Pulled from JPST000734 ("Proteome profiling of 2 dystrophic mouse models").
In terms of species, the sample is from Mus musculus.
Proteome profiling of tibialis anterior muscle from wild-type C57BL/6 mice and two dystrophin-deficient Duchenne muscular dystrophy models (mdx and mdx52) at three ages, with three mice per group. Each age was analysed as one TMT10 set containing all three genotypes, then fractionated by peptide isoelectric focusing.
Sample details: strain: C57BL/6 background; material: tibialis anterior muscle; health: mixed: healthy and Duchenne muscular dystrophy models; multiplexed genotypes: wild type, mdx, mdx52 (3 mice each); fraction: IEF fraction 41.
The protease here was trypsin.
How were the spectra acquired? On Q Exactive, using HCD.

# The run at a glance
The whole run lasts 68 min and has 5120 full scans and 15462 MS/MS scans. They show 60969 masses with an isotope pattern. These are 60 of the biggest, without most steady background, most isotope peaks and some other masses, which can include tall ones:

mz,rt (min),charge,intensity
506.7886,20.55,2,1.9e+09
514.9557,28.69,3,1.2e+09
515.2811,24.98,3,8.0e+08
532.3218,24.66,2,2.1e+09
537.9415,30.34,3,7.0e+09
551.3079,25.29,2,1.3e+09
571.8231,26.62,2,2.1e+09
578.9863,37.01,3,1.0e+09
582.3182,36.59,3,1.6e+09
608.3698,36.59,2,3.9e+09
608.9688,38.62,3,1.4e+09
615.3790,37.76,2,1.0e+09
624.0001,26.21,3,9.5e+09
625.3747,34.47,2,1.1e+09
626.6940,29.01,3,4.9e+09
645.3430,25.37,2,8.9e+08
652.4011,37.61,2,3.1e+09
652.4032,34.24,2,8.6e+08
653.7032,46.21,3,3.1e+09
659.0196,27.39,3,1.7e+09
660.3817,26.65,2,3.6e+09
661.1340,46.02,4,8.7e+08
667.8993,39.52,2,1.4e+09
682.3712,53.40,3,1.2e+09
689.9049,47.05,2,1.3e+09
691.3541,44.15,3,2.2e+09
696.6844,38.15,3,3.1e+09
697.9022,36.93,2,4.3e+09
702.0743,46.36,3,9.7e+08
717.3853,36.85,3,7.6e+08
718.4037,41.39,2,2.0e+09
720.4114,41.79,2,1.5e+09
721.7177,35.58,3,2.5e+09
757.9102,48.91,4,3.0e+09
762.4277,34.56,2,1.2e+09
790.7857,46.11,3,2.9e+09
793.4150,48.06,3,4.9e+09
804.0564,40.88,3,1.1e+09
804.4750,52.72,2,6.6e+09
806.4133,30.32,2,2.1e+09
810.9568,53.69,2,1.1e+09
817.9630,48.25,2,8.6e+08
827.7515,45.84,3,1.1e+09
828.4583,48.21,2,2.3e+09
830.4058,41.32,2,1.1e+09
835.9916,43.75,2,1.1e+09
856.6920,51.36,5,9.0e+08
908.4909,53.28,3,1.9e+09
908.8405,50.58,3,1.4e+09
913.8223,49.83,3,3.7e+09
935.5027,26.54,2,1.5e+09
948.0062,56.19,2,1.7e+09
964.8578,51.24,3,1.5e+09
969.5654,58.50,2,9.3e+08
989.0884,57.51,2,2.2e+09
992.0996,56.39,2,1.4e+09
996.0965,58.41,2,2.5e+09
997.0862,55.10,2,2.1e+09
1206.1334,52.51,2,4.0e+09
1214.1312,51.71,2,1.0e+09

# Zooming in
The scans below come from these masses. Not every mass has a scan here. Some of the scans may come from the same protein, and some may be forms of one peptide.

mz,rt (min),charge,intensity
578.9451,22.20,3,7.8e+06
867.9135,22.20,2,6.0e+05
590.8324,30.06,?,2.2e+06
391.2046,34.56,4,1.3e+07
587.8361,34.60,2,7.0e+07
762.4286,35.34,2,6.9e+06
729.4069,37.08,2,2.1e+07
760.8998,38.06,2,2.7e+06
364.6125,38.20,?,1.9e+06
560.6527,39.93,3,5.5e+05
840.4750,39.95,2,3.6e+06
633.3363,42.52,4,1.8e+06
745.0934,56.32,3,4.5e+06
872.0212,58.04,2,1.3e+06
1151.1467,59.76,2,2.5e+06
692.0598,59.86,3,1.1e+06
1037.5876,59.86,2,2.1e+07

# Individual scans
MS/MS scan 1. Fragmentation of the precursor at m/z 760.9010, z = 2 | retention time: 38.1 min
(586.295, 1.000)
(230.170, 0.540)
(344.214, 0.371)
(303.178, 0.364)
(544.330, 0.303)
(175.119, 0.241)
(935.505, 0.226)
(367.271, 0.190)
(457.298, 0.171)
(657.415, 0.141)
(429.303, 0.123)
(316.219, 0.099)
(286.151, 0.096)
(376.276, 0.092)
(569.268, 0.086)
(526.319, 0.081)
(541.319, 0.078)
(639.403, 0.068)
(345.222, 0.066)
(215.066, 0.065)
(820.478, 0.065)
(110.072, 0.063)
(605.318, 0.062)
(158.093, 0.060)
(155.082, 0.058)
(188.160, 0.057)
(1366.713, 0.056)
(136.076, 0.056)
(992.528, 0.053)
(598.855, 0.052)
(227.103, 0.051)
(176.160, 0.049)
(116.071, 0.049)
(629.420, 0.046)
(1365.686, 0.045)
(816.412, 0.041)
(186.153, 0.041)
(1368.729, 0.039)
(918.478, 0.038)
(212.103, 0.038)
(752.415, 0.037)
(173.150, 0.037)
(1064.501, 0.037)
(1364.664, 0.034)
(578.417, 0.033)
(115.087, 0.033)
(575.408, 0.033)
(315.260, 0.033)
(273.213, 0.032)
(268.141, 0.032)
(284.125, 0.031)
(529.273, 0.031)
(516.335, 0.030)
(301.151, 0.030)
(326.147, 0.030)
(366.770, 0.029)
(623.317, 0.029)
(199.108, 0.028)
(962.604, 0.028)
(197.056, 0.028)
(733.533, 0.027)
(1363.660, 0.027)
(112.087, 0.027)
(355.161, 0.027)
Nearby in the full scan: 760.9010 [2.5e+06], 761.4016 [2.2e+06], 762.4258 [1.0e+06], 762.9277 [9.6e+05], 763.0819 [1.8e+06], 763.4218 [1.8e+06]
Annotated peaks:
- 112.087: imm. R-NH3
- 136.076: imm. Y
- 155.082: internal GP
- 158.093: y1-NH3+
- 175.119: y1+
- 199.108: internal PE-CO
- 227.103: internal PE
- 230.170: intact tag
- 284.125: internal GPE
- 286.151: y2-NH3+
- 303.178: y2+
- 316.219: a1+
- 344.214: b1+
- 355.161: internal PEQ
- 429.303: a2+
- 457.298: b2+
- 516.335: a3+
- 526.319: b3-H2O+
- 529.273: y4+
- 544.330: b3+
- 569.268: y5-NH3+
- 586.295: y5+
- 629.420: a4+
- 639.403: b4-H2O+
- 657.415: b4+
- 820.478: b5+
- 918.478: b6-NH3+
- 935.505: b6+
- 992.528: b7+
- 1064.501: y9+
Peptide matches:
- [TMT6plex]-NLSIYDGPEQR, 0.99

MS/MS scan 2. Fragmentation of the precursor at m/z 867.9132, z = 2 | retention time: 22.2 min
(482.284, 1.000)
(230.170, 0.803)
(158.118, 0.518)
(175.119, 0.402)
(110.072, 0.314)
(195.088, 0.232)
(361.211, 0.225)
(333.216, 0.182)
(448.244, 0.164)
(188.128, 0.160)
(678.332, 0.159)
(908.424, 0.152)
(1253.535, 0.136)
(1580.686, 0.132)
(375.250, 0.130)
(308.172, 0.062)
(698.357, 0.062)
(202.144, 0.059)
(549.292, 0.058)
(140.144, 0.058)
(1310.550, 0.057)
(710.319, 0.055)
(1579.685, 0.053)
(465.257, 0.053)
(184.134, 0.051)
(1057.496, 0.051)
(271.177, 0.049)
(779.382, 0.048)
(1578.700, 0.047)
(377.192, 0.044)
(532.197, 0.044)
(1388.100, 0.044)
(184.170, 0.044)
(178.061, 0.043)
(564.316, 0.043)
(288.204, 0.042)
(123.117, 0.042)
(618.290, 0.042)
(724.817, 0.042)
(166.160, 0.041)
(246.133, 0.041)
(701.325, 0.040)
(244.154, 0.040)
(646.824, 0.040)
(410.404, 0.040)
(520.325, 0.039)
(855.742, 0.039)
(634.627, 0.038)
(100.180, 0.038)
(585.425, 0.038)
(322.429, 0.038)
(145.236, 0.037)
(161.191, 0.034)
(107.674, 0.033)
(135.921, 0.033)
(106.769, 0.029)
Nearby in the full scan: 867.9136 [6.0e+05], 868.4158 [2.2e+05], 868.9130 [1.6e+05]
Annotated peaks:
- 110.072: imm. H
- 175.119: y1+
- 195.088: internal GH
- 230.170: intact tag
- 271.177: y2-NH3+
- 288.204: y2+
- 308.172: internal GHL
- 333.216: a1+
- 361.211: b1+
- 448.244: b2+
- 465.257: y4-NH3+
- 482.284: y4+
- 549.292: b3+
- 678.332: b4+
- 698.357: y6+
- 779.382: b5+
- 908.424: b6+
- 1057.496: y9+
- 1253.535: b9+
- 1310.550: b10+
Peptide matches:
- [TMT6plex]-MSTETEETDGHLR, 0.99

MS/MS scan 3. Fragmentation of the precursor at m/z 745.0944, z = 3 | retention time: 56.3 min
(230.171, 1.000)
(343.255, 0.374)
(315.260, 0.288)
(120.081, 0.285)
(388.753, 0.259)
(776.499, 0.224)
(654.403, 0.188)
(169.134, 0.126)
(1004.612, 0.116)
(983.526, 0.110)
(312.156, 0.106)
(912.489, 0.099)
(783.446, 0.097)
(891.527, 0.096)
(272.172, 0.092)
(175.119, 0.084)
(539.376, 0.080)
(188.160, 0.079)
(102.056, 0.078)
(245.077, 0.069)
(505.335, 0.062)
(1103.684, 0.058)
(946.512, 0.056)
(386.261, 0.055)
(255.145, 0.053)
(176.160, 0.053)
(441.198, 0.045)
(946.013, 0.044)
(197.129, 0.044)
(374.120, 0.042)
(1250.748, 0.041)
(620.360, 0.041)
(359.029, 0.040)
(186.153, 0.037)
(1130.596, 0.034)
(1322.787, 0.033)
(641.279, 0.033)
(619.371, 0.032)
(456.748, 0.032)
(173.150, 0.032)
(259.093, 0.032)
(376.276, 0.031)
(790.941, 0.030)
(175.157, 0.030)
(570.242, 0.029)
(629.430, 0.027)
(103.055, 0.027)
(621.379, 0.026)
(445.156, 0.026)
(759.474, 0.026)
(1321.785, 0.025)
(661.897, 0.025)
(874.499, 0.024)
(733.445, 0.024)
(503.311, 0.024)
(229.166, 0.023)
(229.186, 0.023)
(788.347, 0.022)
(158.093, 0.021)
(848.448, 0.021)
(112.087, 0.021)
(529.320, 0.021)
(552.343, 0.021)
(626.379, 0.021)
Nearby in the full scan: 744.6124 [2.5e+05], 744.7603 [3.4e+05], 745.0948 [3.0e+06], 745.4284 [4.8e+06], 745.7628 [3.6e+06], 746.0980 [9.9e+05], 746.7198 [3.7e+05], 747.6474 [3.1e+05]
Annotated peaks:
- 102.056: imm. E
- 112.087: imm. R-NH3
- 120.081: imm. F
- 158.093: y1-NH3+
- 169.134: internal PV-CO
- 175.119: y1+
- 197.129: internal PV
- 230.171: intact tag
- 245.077: internal DE
- 255.145: y2-NH3+
- 259.093: internal EE
- 272.172: y2+
- 312.156: internal PVD
- 315.260: a1+
- 343.255: b1+
- 374.120: internal DEE
- 388.753: y4++
- 441.198: internal PVDE
- 445.156: internal DEEA
- 505.335: internal FK[TMT6plex]
- 539.376: b3+
- 552.343: y7++
- 570.242: internal PVDEE
- 620.360: internal DFK[TMT6plex]
- 629.430: y3+
- 641.279: internal PVDEEA
- 654.403: b4+
- 733.445: internal IDFK[TMT6plex]
- 759.474: y4-NH3+
- 776.499: y4+
- 783.446: b5+
- 874.499: y5-NH3+
- 891.527: y5+
- 912.489: b6+
- 946.013: y14++
- 946.512: y14++ isotope
- 983.526: b7+
- 1004.612: y6+
- 1103.684: y7+
- 1130.596: b8+
- 1250.748: y8+
- 1321.785: y9+
- 1322.787: y9+ isotope
Peptide matches:
- [TMT6plex]-LPVDEEAFVIDFK[TMT6plex]PR, 0.99

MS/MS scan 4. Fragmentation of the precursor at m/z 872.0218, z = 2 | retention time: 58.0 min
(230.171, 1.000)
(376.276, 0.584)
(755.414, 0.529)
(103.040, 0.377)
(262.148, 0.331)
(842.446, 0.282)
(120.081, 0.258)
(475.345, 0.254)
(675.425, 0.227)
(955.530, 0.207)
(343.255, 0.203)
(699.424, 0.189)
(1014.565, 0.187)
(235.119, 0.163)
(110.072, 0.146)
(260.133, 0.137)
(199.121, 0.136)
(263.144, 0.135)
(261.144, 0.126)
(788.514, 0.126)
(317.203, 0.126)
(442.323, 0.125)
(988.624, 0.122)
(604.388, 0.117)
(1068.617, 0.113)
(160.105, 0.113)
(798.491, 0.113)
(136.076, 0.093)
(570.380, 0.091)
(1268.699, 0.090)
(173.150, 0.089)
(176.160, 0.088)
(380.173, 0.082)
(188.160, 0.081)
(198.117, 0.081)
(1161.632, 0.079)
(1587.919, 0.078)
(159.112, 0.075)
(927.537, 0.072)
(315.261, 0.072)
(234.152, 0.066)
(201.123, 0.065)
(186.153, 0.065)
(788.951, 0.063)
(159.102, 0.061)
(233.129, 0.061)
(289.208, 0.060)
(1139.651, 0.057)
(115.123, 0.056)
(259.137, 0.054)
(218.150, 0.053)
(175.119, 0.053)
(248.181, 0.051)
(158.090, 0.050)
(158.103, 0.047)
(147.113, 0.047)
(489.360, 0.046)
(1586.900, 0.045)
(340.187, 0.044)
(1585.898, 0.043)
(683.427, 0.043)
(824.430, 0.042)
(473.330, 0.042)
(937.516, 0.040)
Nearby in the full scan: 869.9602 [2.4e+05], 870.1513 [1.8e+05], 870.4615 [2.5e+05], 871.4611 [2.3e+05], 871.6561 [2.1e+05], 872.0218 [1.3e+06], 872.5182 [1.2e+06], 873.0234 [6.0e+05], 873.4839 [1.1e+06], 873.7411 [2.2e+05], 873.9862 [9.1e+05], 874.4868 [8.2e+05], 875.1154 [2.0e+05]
Annotated peaks:
- 230.171: intact tag
- 289.208: a1+
- 317.203: b1+
- 376.276: y1+
- 475.345: y2+
- 604.388: y3+
- 675.425: y4+
- 755.414: b5+
- 788.514: y5+
- 824.430: b6-H2O+
- 842.446: b6+
- 927.537: a7+
- 937.516: b7-H2O+
- 955.530: b7+
- 988.624: y7+
- 1068.617: b8+
- 1139.651: b9+
- 1268.699: b10+
Peptide matches:
- [TMT6plex]-SLD[Dehydrated]LDSIIAEVK[TMT6plex], 0.45
- [TMT6plex]-SLDLD[Dehydrated]SIIAEVK[TMT6plex], 0.45
These differ only in where the modification sits.

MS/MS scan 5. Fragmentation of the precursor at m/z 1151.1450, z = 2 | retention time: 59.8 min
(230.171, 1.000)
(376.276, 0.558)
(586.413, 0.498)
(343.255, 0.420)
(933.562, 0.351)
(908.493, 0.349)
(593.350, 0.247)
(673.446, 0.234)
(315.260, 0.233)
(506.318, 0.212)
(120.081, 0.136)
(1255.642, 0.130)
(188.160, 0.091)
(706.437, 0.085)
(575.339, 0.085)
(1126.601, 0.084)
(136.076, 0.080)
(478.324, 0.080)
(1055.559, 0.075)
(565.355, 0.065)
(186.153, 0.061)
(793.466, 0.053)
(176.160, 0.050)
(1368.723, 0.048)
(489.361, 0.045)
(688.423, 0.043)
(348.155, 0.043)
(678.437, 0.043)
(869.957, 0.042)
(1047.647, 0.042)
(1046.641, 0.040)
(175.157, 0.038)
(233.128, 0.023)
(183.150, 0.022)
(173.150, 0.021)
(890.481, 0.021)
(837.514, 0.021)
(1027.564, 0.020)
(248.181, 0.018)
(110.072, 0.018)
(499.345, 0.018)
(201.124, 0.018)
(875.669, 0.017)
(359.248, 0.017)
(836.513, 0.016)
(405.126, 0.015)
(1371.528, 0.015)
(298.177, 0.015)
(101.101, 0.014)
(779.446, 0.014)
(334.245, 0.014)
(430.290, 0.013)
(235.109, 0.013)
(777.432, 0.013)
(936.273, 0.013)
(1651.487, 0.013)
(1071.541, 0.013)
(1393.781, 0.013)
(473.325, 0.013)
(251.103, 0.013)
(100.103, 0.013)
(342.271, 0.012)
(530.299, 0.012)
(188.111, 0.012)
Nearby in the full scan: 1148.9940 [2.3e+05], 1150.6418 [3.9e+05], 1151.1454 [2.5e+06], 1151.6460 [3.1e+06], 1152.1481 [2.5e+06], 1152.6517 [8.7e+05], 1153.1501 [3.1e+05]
Annotated peaks:
- 120.081: imm. F
- 136.076: imm. Y
- 201.124: internal SL
- 230.171: intact tag
- 251.103: internal YS
- 298.177: internal SPL
- 315.260: a1+
- 343.255: b1+
- 348.155: internal FAE
- 359.248: y1-NH3+
- 376.276: y1+
- 478.324: a2+
- 489.361: y2+
- 506.318: b2+
- 565.355: a3+
- 575.339: b3-H2O+
- 586.413: y3+
- 593.350: b3+
- 673.446: y4+
- 678.437: a4+
- 688.423: b4-H2O+
- 706.437: b4+
- 793.466: b5+
- 836.513: y5+
- 890.481: b6-H2O+
- 908.493: b6+
- 933.562: y6+
- 1027.564: a7+
- 1046.641: y7+
- 1047.647: y7+ isotope
- 1055.559: b7+
- 1126.601: b8+
- 1255.642: b9+
- 1368.723: b10+
Peptide matches:
- [TMT6plex]-LYSLSDFAELPYSPLK[TMT6plex], 0.99

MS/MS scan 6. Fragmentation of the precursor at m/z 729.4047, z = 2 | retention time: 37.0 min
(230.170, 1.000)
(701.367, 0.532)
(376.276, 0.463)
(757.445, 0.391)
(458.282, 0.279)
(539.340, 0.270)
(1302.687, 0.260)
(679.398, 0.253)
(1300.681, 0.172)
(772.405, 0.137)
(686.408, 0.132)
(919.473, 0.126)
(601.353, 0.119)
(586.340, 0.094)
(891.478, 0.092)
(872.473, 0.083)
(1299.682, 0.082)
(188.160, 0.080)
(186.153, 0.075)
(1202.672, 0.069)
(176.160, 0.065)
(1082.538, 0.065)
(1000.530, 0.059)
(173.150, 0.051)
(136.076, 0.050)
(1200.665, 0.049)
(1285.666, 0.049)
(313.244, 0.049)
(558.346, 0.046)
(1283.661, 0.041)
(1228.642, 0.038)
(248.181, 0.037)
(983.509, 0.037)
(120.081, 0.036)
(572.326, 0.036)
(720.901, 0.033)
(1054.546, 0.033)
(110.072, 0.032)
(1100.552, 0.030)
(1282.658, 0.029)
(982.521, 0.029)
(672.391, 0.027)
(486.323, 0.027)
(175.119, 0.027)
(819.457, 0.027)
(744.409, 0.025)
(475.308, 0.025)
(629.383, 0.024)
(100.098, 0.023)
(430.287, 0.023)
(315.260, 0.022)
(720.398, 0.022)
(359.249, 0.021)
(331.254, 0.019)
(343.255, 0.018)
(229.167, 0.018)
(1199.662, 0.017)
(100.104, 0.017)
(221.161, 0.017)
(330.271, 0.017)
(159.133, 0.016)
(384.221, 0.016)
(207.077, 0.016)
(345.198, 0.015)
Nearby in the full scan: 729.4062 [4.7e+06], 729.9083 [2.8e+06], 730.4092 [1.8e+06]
Annotated peaks:
- 120.081: imm. F
- 136.076: imm. Y
- 230.170: intact tag
- 359.249: y1-NH3+
- 376.276: y1+
- 430.287: a1+
- 458.282: b1+
- 539.340: y2+
- 558.346: a2+
- 586.340: b2+
- 686.408: y3+
- 701.367: b3+
- 720.398: precursor-H2O++
- 720.901: precursor-H2O++ isotope
- 744.409: a4+
- 757.445: y4+
- 772.405: b4+
- 872.473: y5+
- 891.478: a5+
- 919.473: b5+
- 982.521: y6-H2O+
- 983.509: y6-NH3+
- 1000.530: y6+
- 1054.546: a6+
- 1082.538: b6+
Peptide matches:
- [TMT6plex]-K[Succinyl]QDAFYK[TMT6plex], 0.90

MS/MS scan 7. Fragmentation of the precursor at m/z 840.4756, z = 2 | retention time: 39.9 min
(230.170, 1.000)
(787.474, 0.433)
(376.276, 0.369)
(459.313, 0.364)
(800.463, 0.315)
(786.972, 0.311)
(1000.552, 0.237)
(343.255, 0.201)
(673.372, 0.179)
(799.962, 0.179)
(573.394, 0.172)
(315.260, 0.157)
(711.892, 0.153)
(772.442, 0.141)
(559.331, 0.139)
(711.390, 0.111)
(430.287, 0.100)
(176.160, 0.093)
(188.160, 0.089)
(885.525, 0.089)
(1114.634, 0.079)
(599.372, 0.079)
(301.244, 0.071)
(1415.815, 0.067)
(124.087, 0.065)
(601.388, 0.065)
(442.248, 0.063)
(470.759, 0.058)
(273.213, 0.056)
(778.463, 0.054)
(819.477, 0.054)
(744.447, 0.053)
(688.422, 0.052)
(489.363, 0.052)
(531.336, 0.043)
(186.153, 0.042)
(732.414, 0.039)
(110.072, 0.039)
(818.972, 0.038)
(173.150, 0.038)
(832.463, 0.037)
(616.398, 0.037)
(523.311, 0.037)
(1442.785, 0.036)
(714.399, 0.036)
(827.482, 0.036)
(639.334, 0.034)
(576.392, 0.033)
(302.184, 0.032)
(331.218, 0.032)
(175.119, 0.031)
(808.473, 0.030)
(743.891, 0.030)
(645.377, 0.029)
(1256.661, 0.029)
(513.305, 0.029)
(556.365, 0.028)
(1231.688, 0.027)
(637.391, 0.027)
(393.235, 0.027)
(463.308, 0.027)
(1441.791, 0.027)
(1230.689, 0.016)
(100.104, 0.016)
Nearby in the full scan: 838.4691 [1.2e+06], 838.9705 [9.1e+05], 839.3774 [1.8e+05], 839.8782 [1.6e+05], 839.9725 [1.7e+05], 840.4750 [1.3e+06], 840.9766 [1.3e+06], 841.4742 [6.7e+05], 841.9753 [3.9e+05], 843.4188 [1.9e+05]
Annotated peaks:
- 230.170: intact tag
- 315.260: a1+
- 343.255: b1+
- 376.276: y1+
- 430.287: b2+
- 459.313: y2-CH4SO+
- 523.311: y2+
- 531.336: a3+
- 559.331: b3+
- 645.377: a4+
- 673.372: b4+
- 744.447: a5+
- 772.442: b5+
- 885.525: b6+
- 1000.552: b7+
Peptide matches:
- [TMT6plex]-LSENVIDRM[Oxidation]K[TMT6plex] with an M+1 precursor, 0.90

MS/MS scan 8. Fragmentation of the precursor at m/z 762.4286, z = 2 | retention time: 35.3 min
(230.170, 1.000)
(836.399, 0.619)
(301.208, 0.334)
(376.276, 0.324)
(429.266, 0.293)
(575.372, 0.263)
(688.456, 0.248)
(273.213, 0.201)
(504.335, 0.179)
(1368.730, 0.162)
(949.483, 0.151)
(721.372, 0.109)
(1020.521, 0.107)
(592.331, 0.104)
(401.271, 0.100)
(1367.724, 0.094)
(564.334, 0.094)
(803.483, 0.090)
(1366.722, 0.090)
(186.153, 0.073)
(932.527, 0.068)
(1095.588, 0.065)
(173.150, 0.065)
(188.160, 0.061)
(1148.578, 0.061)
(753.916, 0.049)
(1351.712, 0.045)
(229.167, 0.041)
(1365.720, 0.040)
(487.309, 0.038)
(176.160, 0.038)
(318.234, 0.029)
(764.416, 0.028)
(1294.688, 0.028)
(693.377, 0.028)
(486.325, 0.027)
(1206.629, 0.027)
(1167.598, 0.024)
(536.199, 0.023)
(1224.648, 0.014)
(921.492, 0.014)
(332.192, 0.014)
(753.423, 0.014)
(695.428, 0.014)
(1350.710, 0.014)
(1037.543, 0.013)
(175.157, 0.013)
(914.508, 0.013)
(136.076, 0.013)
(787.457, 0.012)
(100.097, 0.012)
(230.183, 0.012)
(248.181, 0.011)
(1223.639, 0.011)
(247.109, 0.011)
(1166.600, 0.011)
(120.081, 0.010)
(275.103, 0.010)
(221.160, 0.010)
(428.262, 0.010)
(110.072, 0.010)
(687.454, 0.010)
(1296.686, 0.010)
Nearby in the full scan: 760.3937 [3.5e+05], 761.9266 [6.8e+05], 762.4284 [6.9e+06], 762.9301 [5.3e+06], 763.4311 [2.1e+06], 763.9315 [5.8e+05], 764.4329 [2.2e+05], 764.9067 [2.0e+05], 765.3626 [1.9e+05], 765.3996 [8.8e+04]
Annotated peaks:
- 136.076: imm. Y
- 230.170: intact tag
- 273.213: a1+
- 301.208: b1+
- 376.276: y1+
- 401.271: a2+
- 429.266: b2+
- 486.325: y2-H2O+
- 487.309: y2-NH3+
- 504.335: y2+
- 536.199: internal QYED
- 564.334: a3+
- 575.372: y3+
- 592.331: b3+
- 688.456: y4+
- 693.377: a4+
- 721.372: b4+
- 753.423: precursor-H2O++
- 753.916: precursor-NH3++
- 803.483: y5+
- 836.399: b5+
- 914.508: y6-H2O+
- 921.492: a6+
- 932.527: y6+
- 949.483: b6+
- 1020.521: b7+
- 1095.588: y7+
- 1148.578: b8+
- 1206.629: y8-NH3+
- 1223.639: y8+
- 1224.648: y8+ isotope
Peptide matches:
- [TMT6plex]-AQYEDIAQK[TMT6plex], 0.99

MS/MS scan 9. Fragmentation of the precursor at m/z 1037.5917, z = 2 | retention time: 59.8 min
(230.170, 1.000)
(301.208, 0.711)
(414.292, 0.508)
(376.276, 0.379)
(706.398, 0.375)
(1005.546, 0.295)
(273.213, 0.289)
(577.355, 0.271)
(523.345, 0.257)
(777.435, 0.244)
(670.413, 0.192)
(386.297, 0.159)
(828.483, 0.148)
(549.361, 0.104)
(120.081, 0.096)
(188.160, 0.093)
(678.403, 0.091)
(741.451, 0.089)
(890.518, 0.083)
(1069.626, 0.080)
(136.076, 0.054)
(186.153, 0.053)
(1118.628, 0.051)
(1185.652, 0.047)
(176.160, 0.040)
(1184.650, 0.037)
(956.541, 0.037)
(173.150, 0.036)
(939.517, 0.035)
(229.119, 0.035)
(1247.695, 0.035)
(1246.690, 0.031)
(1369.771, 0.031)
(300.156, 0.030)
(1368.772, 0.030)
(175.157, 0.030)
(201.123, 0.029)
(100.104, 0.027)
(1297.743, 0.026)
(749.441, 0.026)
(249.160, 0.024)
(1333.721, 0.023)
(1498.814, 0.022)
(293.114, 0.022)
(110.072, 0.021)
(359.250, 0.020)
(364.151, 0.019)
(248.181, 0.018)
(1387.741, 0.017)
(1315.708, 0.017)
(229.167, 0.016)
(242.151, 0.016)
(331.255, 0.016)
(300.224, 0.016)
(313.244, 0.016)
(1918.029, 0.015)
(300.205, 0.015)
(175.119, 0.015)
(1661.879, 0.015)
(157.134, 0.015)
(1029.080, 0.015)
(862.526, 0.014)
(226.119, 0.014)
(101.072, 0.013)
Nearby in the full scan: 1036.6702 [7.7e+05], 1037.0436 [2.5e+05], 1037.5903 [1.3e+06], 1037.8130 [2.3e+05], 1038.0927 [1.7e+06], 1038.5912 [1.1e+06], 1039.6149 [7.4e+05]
Annotated peaks:
- 101.072: imm. Q
- 120.081: imm. F
- 136.076: imm. Y
- 201.123: internal LD-CO
- 229.119: internal LD
- 230.170: intact tag
- 242.151: internal LQ
- 273.213: a1+
- 293.114: internal YE
- 300.156: internal ALD
- 301.208: b1+
- 359.250: y1-NH3+
- 364.151: internal YEA
- 376.276: y1+
- 386.297: a2+
- 414.292: b2+
- 523.345: y2+
- 549.361: a3+
- 577.355: b3+
- 670.413: y3+
- 678.403: a4+
- 706.398: b4+
- 741.451: y4+
- 749.441: a5+
- 777.435: b5+
- 828.483: y5+
- 862.526: a6+
- 890.518: b6+
- 939.517: y6-NH3+
- 956.541: y6+
- 1005.546: b7+
- 1029.080: precursor-NH3++
- 1069.626: y7+
- 1118.628: b8+
- 1184.650: y8+
- 1185.652: y8+ isotope
- 1246.690: b9+
- 1247.695: b9+ isotope
- 1297.743: y9+
- 1315.708: b10-H2O+
- 1333.721: b10+
- 1368.772: y10+
- 1369.771: y10+ isotope
- 1387.741: b11-NH3+
Peptide matches:
- [TMT6plex]-ALYEALDLQSAFFK[TMT6plex], 0.99

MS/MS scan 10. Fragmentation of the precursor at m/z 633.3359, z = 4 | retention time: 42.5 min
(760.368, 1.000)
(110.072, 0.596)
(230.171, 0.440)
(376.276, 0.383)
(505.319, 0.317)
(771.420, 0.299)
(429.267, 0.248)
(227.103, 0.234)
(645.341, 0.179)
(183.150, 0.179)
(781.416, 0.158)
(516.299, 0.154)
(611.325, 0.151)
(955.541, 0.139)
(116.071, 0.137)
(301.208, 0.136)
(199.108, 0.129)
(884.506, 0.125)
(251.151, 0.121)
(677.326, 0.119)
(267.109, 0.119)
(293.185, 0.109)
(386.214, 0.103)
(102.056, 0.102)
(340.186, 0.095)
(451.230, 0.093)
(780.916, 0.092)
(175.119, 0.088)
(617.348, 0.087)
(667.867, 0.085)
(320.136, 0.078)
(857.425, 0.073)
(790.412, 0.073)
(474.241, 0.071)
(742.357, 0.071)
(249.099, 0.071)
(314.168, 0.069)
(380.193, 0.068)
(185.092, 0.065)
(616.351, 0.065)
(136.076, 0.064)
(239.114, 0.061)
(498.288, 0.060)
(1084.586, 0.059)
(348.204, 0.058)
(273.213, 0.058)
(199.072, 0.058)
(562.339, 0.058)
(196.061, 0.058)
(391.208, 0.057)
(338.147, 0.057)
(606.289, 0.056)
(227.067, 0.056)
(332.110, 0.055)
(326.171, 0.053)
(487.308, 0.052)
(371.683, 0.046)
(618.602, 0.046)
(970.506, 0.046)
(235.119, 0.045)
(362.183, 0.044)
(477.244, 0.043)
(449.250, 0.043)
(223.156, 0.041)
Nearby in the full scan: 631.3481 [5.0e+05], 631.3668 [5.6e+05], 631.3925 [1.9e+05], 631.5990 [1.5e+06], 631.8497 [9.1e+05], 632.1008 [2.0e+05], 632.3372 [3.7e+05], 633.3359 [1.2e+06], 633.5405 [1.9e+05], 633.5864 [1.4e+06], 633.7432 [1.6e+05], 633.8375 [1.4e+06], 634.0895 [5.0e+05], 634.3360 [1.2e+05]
Annotated peaks:
- 102.056: imm. E
- 110.072: imm. H
- 199.108: internal PE-CO
- 223.156: internal LH-CO
- 227.103: internal PE
- 230.171: intact tag
- 239.114: internal HE-CO
- 249.099: internal HE-H2O
- 251.151: internal LH
- 267.109: internal HE
- 273.213: a1+
- 301.208: b1+
- 320.136: internal HEA-H2O
- 326.171: internal DPL
- 332.110: internal SED
- 338.147: internal HEA
- 340.186: internal LPE
- 362.183: internal ELH-H2O
- 376.276: y1+
- 380.193: internal ELH
- 386.214: y4++
- 429.267: b2+
- 451.230: internal LHEA
- 477.244: internal PELH
- 487.308: y2-H2O+
- 498.288: b3-H2O+
- 505.319: y2+
- 516.299: b3+
- 606.289: internal PELHE
- 611.325: y8++
- 616.351: y3-H2O+
- 617.348: a4+
- 645.341: b4+
- 667.867: y9++
- 677.326: internal PELHEA
- 742.357: b5-H2O+
- 760.368: b5+
- 771.420: y4+
- 780.916: y11++
- 781.416: y11++ isotope
- 857.425: b6+
- 884.506: y5+
- 955.541: y6+
- 970.506: b7+
- 1084.586: y7+
Peptide matches:
- [TMT6plex]-AQSEDPLPELHEALHEEK[TMT6plex], 0.99

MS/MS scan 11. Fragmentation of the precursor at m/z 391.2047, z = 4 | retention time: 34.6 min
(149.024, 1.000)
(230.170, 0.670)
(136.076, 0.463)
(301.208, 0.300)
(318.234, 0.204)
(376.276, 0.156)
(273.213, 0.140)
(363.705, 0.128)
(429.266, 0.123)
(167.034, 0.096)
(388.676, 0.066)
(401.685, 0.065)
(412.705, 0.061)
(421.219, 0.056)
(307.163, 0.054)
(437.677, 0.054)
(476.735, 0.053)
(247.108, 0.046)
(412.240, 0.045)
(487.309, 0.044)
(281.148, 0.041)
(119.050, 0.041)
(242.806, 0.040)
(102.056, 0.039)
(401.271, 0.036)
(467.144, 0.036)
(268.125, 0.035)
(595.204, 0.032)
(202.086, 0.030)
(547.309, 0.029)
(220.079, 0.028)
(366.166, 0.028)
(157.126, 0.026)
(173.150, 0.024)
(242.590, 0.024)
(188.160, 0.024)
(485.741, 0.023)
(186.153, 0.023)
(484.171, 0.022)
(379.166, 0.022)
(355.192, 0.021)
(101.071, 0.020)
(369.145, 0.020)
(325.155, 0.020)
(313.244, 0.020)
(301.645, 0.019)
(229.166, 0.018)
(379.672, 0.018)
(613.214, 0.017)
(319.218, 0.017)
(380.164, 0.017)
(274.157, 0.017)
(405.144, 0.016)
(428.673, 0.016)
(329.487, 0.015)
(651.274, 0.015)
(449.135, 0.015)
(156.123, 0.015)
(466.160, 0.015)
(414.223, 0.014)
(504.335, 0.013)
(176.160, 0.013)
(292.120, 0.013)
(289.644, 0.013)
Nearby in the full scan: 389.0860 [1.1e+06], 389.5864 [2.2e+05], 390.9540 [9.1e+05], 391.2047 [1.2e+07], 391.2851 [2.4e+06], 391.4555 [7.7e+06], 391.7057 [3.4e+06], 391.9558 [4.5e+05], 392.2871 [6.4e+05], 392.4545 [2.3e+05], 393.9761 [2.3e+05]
Annotated peaks: none made
Peptide matches: unidentified

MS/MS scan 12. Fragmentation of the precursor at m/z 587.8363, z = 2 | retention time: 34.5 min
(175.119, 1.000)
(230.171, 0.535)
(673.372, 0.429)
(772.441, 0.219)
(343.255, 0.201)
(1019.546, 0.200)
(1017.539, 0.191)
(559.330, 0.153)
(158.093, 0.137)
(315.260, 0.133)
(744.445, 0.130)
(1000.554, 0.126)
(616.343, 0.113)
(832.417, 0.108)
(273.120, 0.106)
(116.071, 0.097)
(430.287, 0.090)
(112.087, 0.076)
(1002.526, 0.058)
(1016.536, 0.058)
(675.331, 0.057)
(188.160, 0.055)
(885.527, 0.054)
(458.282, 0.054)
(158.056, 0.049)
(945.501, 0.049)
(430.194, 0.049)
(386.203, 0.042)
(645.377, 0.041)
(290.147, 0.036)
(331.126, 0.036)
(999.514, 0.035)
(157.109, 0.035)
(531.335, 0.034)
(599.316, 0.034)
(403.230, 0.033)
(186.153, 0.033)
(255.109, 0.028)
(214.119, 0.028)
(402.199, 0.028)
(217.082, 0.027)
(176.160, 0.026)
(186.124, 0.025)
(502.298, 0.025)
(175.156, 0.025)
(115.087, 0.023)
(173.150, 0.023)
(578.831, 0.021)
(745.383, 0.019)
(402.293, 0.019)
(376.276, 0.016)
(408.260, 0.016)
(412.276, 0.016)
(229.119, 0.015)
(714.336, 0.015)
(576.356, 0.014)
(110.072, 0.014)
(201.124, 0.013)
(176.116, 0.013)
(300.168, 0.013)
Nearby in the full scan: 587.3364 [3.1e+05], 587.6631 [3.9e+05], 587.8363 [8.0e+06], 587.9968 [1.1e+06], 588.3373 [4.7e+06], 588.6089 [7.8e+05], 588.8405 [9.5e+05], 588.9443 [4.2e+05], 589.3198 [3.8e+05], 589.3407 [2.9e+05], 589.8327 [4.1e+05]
Annotated peaks:
- 112.087: imm. R-NH3
- 157.109: y1-H2O+
- 158.093: y1-NH3+
- 175.119: y1+
- 186.124: internal NV-CO
- 201.124: internal ID-CO
- 214.119: internal NV
- 217.082: internal SE
- 229.119: internal ID
- 230.171: intact tag
- 273.120: y2-NH3+
- 290.147: y2+
- 315.260: a1+
- 331.126: internal SEN
- 343.255: b1+
- 386.203: y3-NH3+
- 402.293: a2+
- 403.230: y3+
- 412.276: b2-H2O+
- 430.194: internal SENV
- 430.287: b2+
- 502.298: y4+
- 531.335: a3+
- 559.330: b3+
- 578.831: precursor-H2O++
- 599.316: y5-NH3+
- 616.343: y5+
- 645.377: a4+
- 673.372: b4+
- 744.445: a5+
- 745.383: y6+
- 772.441: b5+
- 832.417: y7+
- 885.527: b6+
- 1000.554: b7+
Peptide matches:
- [TMT6plex]-LSENVIDR, 0.99

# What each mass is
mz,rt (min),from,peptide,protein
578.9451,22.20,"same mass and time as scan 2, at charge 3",[TMT6plex]-MSTETEETDGHLR,Usp15
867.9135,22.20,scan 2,[TMT6plex]-MSTETEETDGHLR,Usp15
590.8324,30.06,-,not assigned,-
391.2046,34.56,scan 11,not assigned,-
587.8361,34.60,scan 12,[TMT6plex]-LSENVIDR,Chchd3
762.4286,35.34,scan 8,[TMT6plex]-AQYEDIAQK[TMT6plex],"KRT1 of Homo sapiens (or a close relative), a contaminant"
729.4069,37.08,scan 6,[TMT6plex]-K[Succinyl]QDAFYK[TMT6plex],Chchd3
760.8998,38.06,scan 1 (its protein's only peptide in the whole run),[TMT6plex]-NLSIYDGPEQR,Etfdh (rests on one peptide)
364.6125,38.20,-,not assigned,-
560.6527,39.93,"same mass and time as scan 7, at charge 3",[TMT6plex]-LSENVIDRM[Oxidation]K[TMT6plex] with an M+1 precursor,Chchd3
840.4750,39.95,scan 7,[TMT6plex]-LSENVIDRM[Oxidation]K[TMT6plex] with an M+1 precursor,Chchd3
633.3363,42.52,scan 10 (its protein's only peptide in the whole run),[TMT6plex]-AQSEDPLPELHEALHEEK[TMT6plex],Syne2 (rests on one peptide)
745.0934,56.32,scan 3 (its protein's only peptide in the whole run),[TMT6plex]-LPVDEEAFVIDFK[TMT6plex]PR,Pam (rests on one peptide)
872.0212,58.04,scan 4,[TMT6plex]-SLD[Dehydrated]LDSIIAEVK[TMT6plex] (site uncertain),"KRT1 of Homo sapiens (or a close relative), a contaminant"
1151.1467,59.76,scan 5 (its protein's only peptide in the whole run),[TMT6plex]-LYSLSDFAELPYSPLK[TMT6plex],Wdsub1 (rests on one peptide)
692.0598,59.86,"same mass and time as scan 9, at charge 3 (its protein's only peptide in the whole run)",[TMT6plex]-ALYEALDLQSAFFK[TMT6plex],Fdps (rests on one peptide)
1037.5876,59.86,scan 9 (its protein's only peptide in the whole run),[TMT6plex]-ALYEALDLQSAFFK[TMT6plex],Fdps (rests on one peptide)

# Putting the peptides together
- Scans 4 and 8: 2 peptides of Keratin, type II cytoskeletal 1 (KRT1, P04264, Homo sapiens), a common contaminant. These scans cover residues 344-364 of its 644 residues. 1 of the peptides could also come from a close relative.
- Scans 6, 7 and 12: 3 peptides of MICOS complex subunit Mic19 (Chchd3, Q9CRB9). These scans cover residues 28-37 and 136-142 of its 227 residues.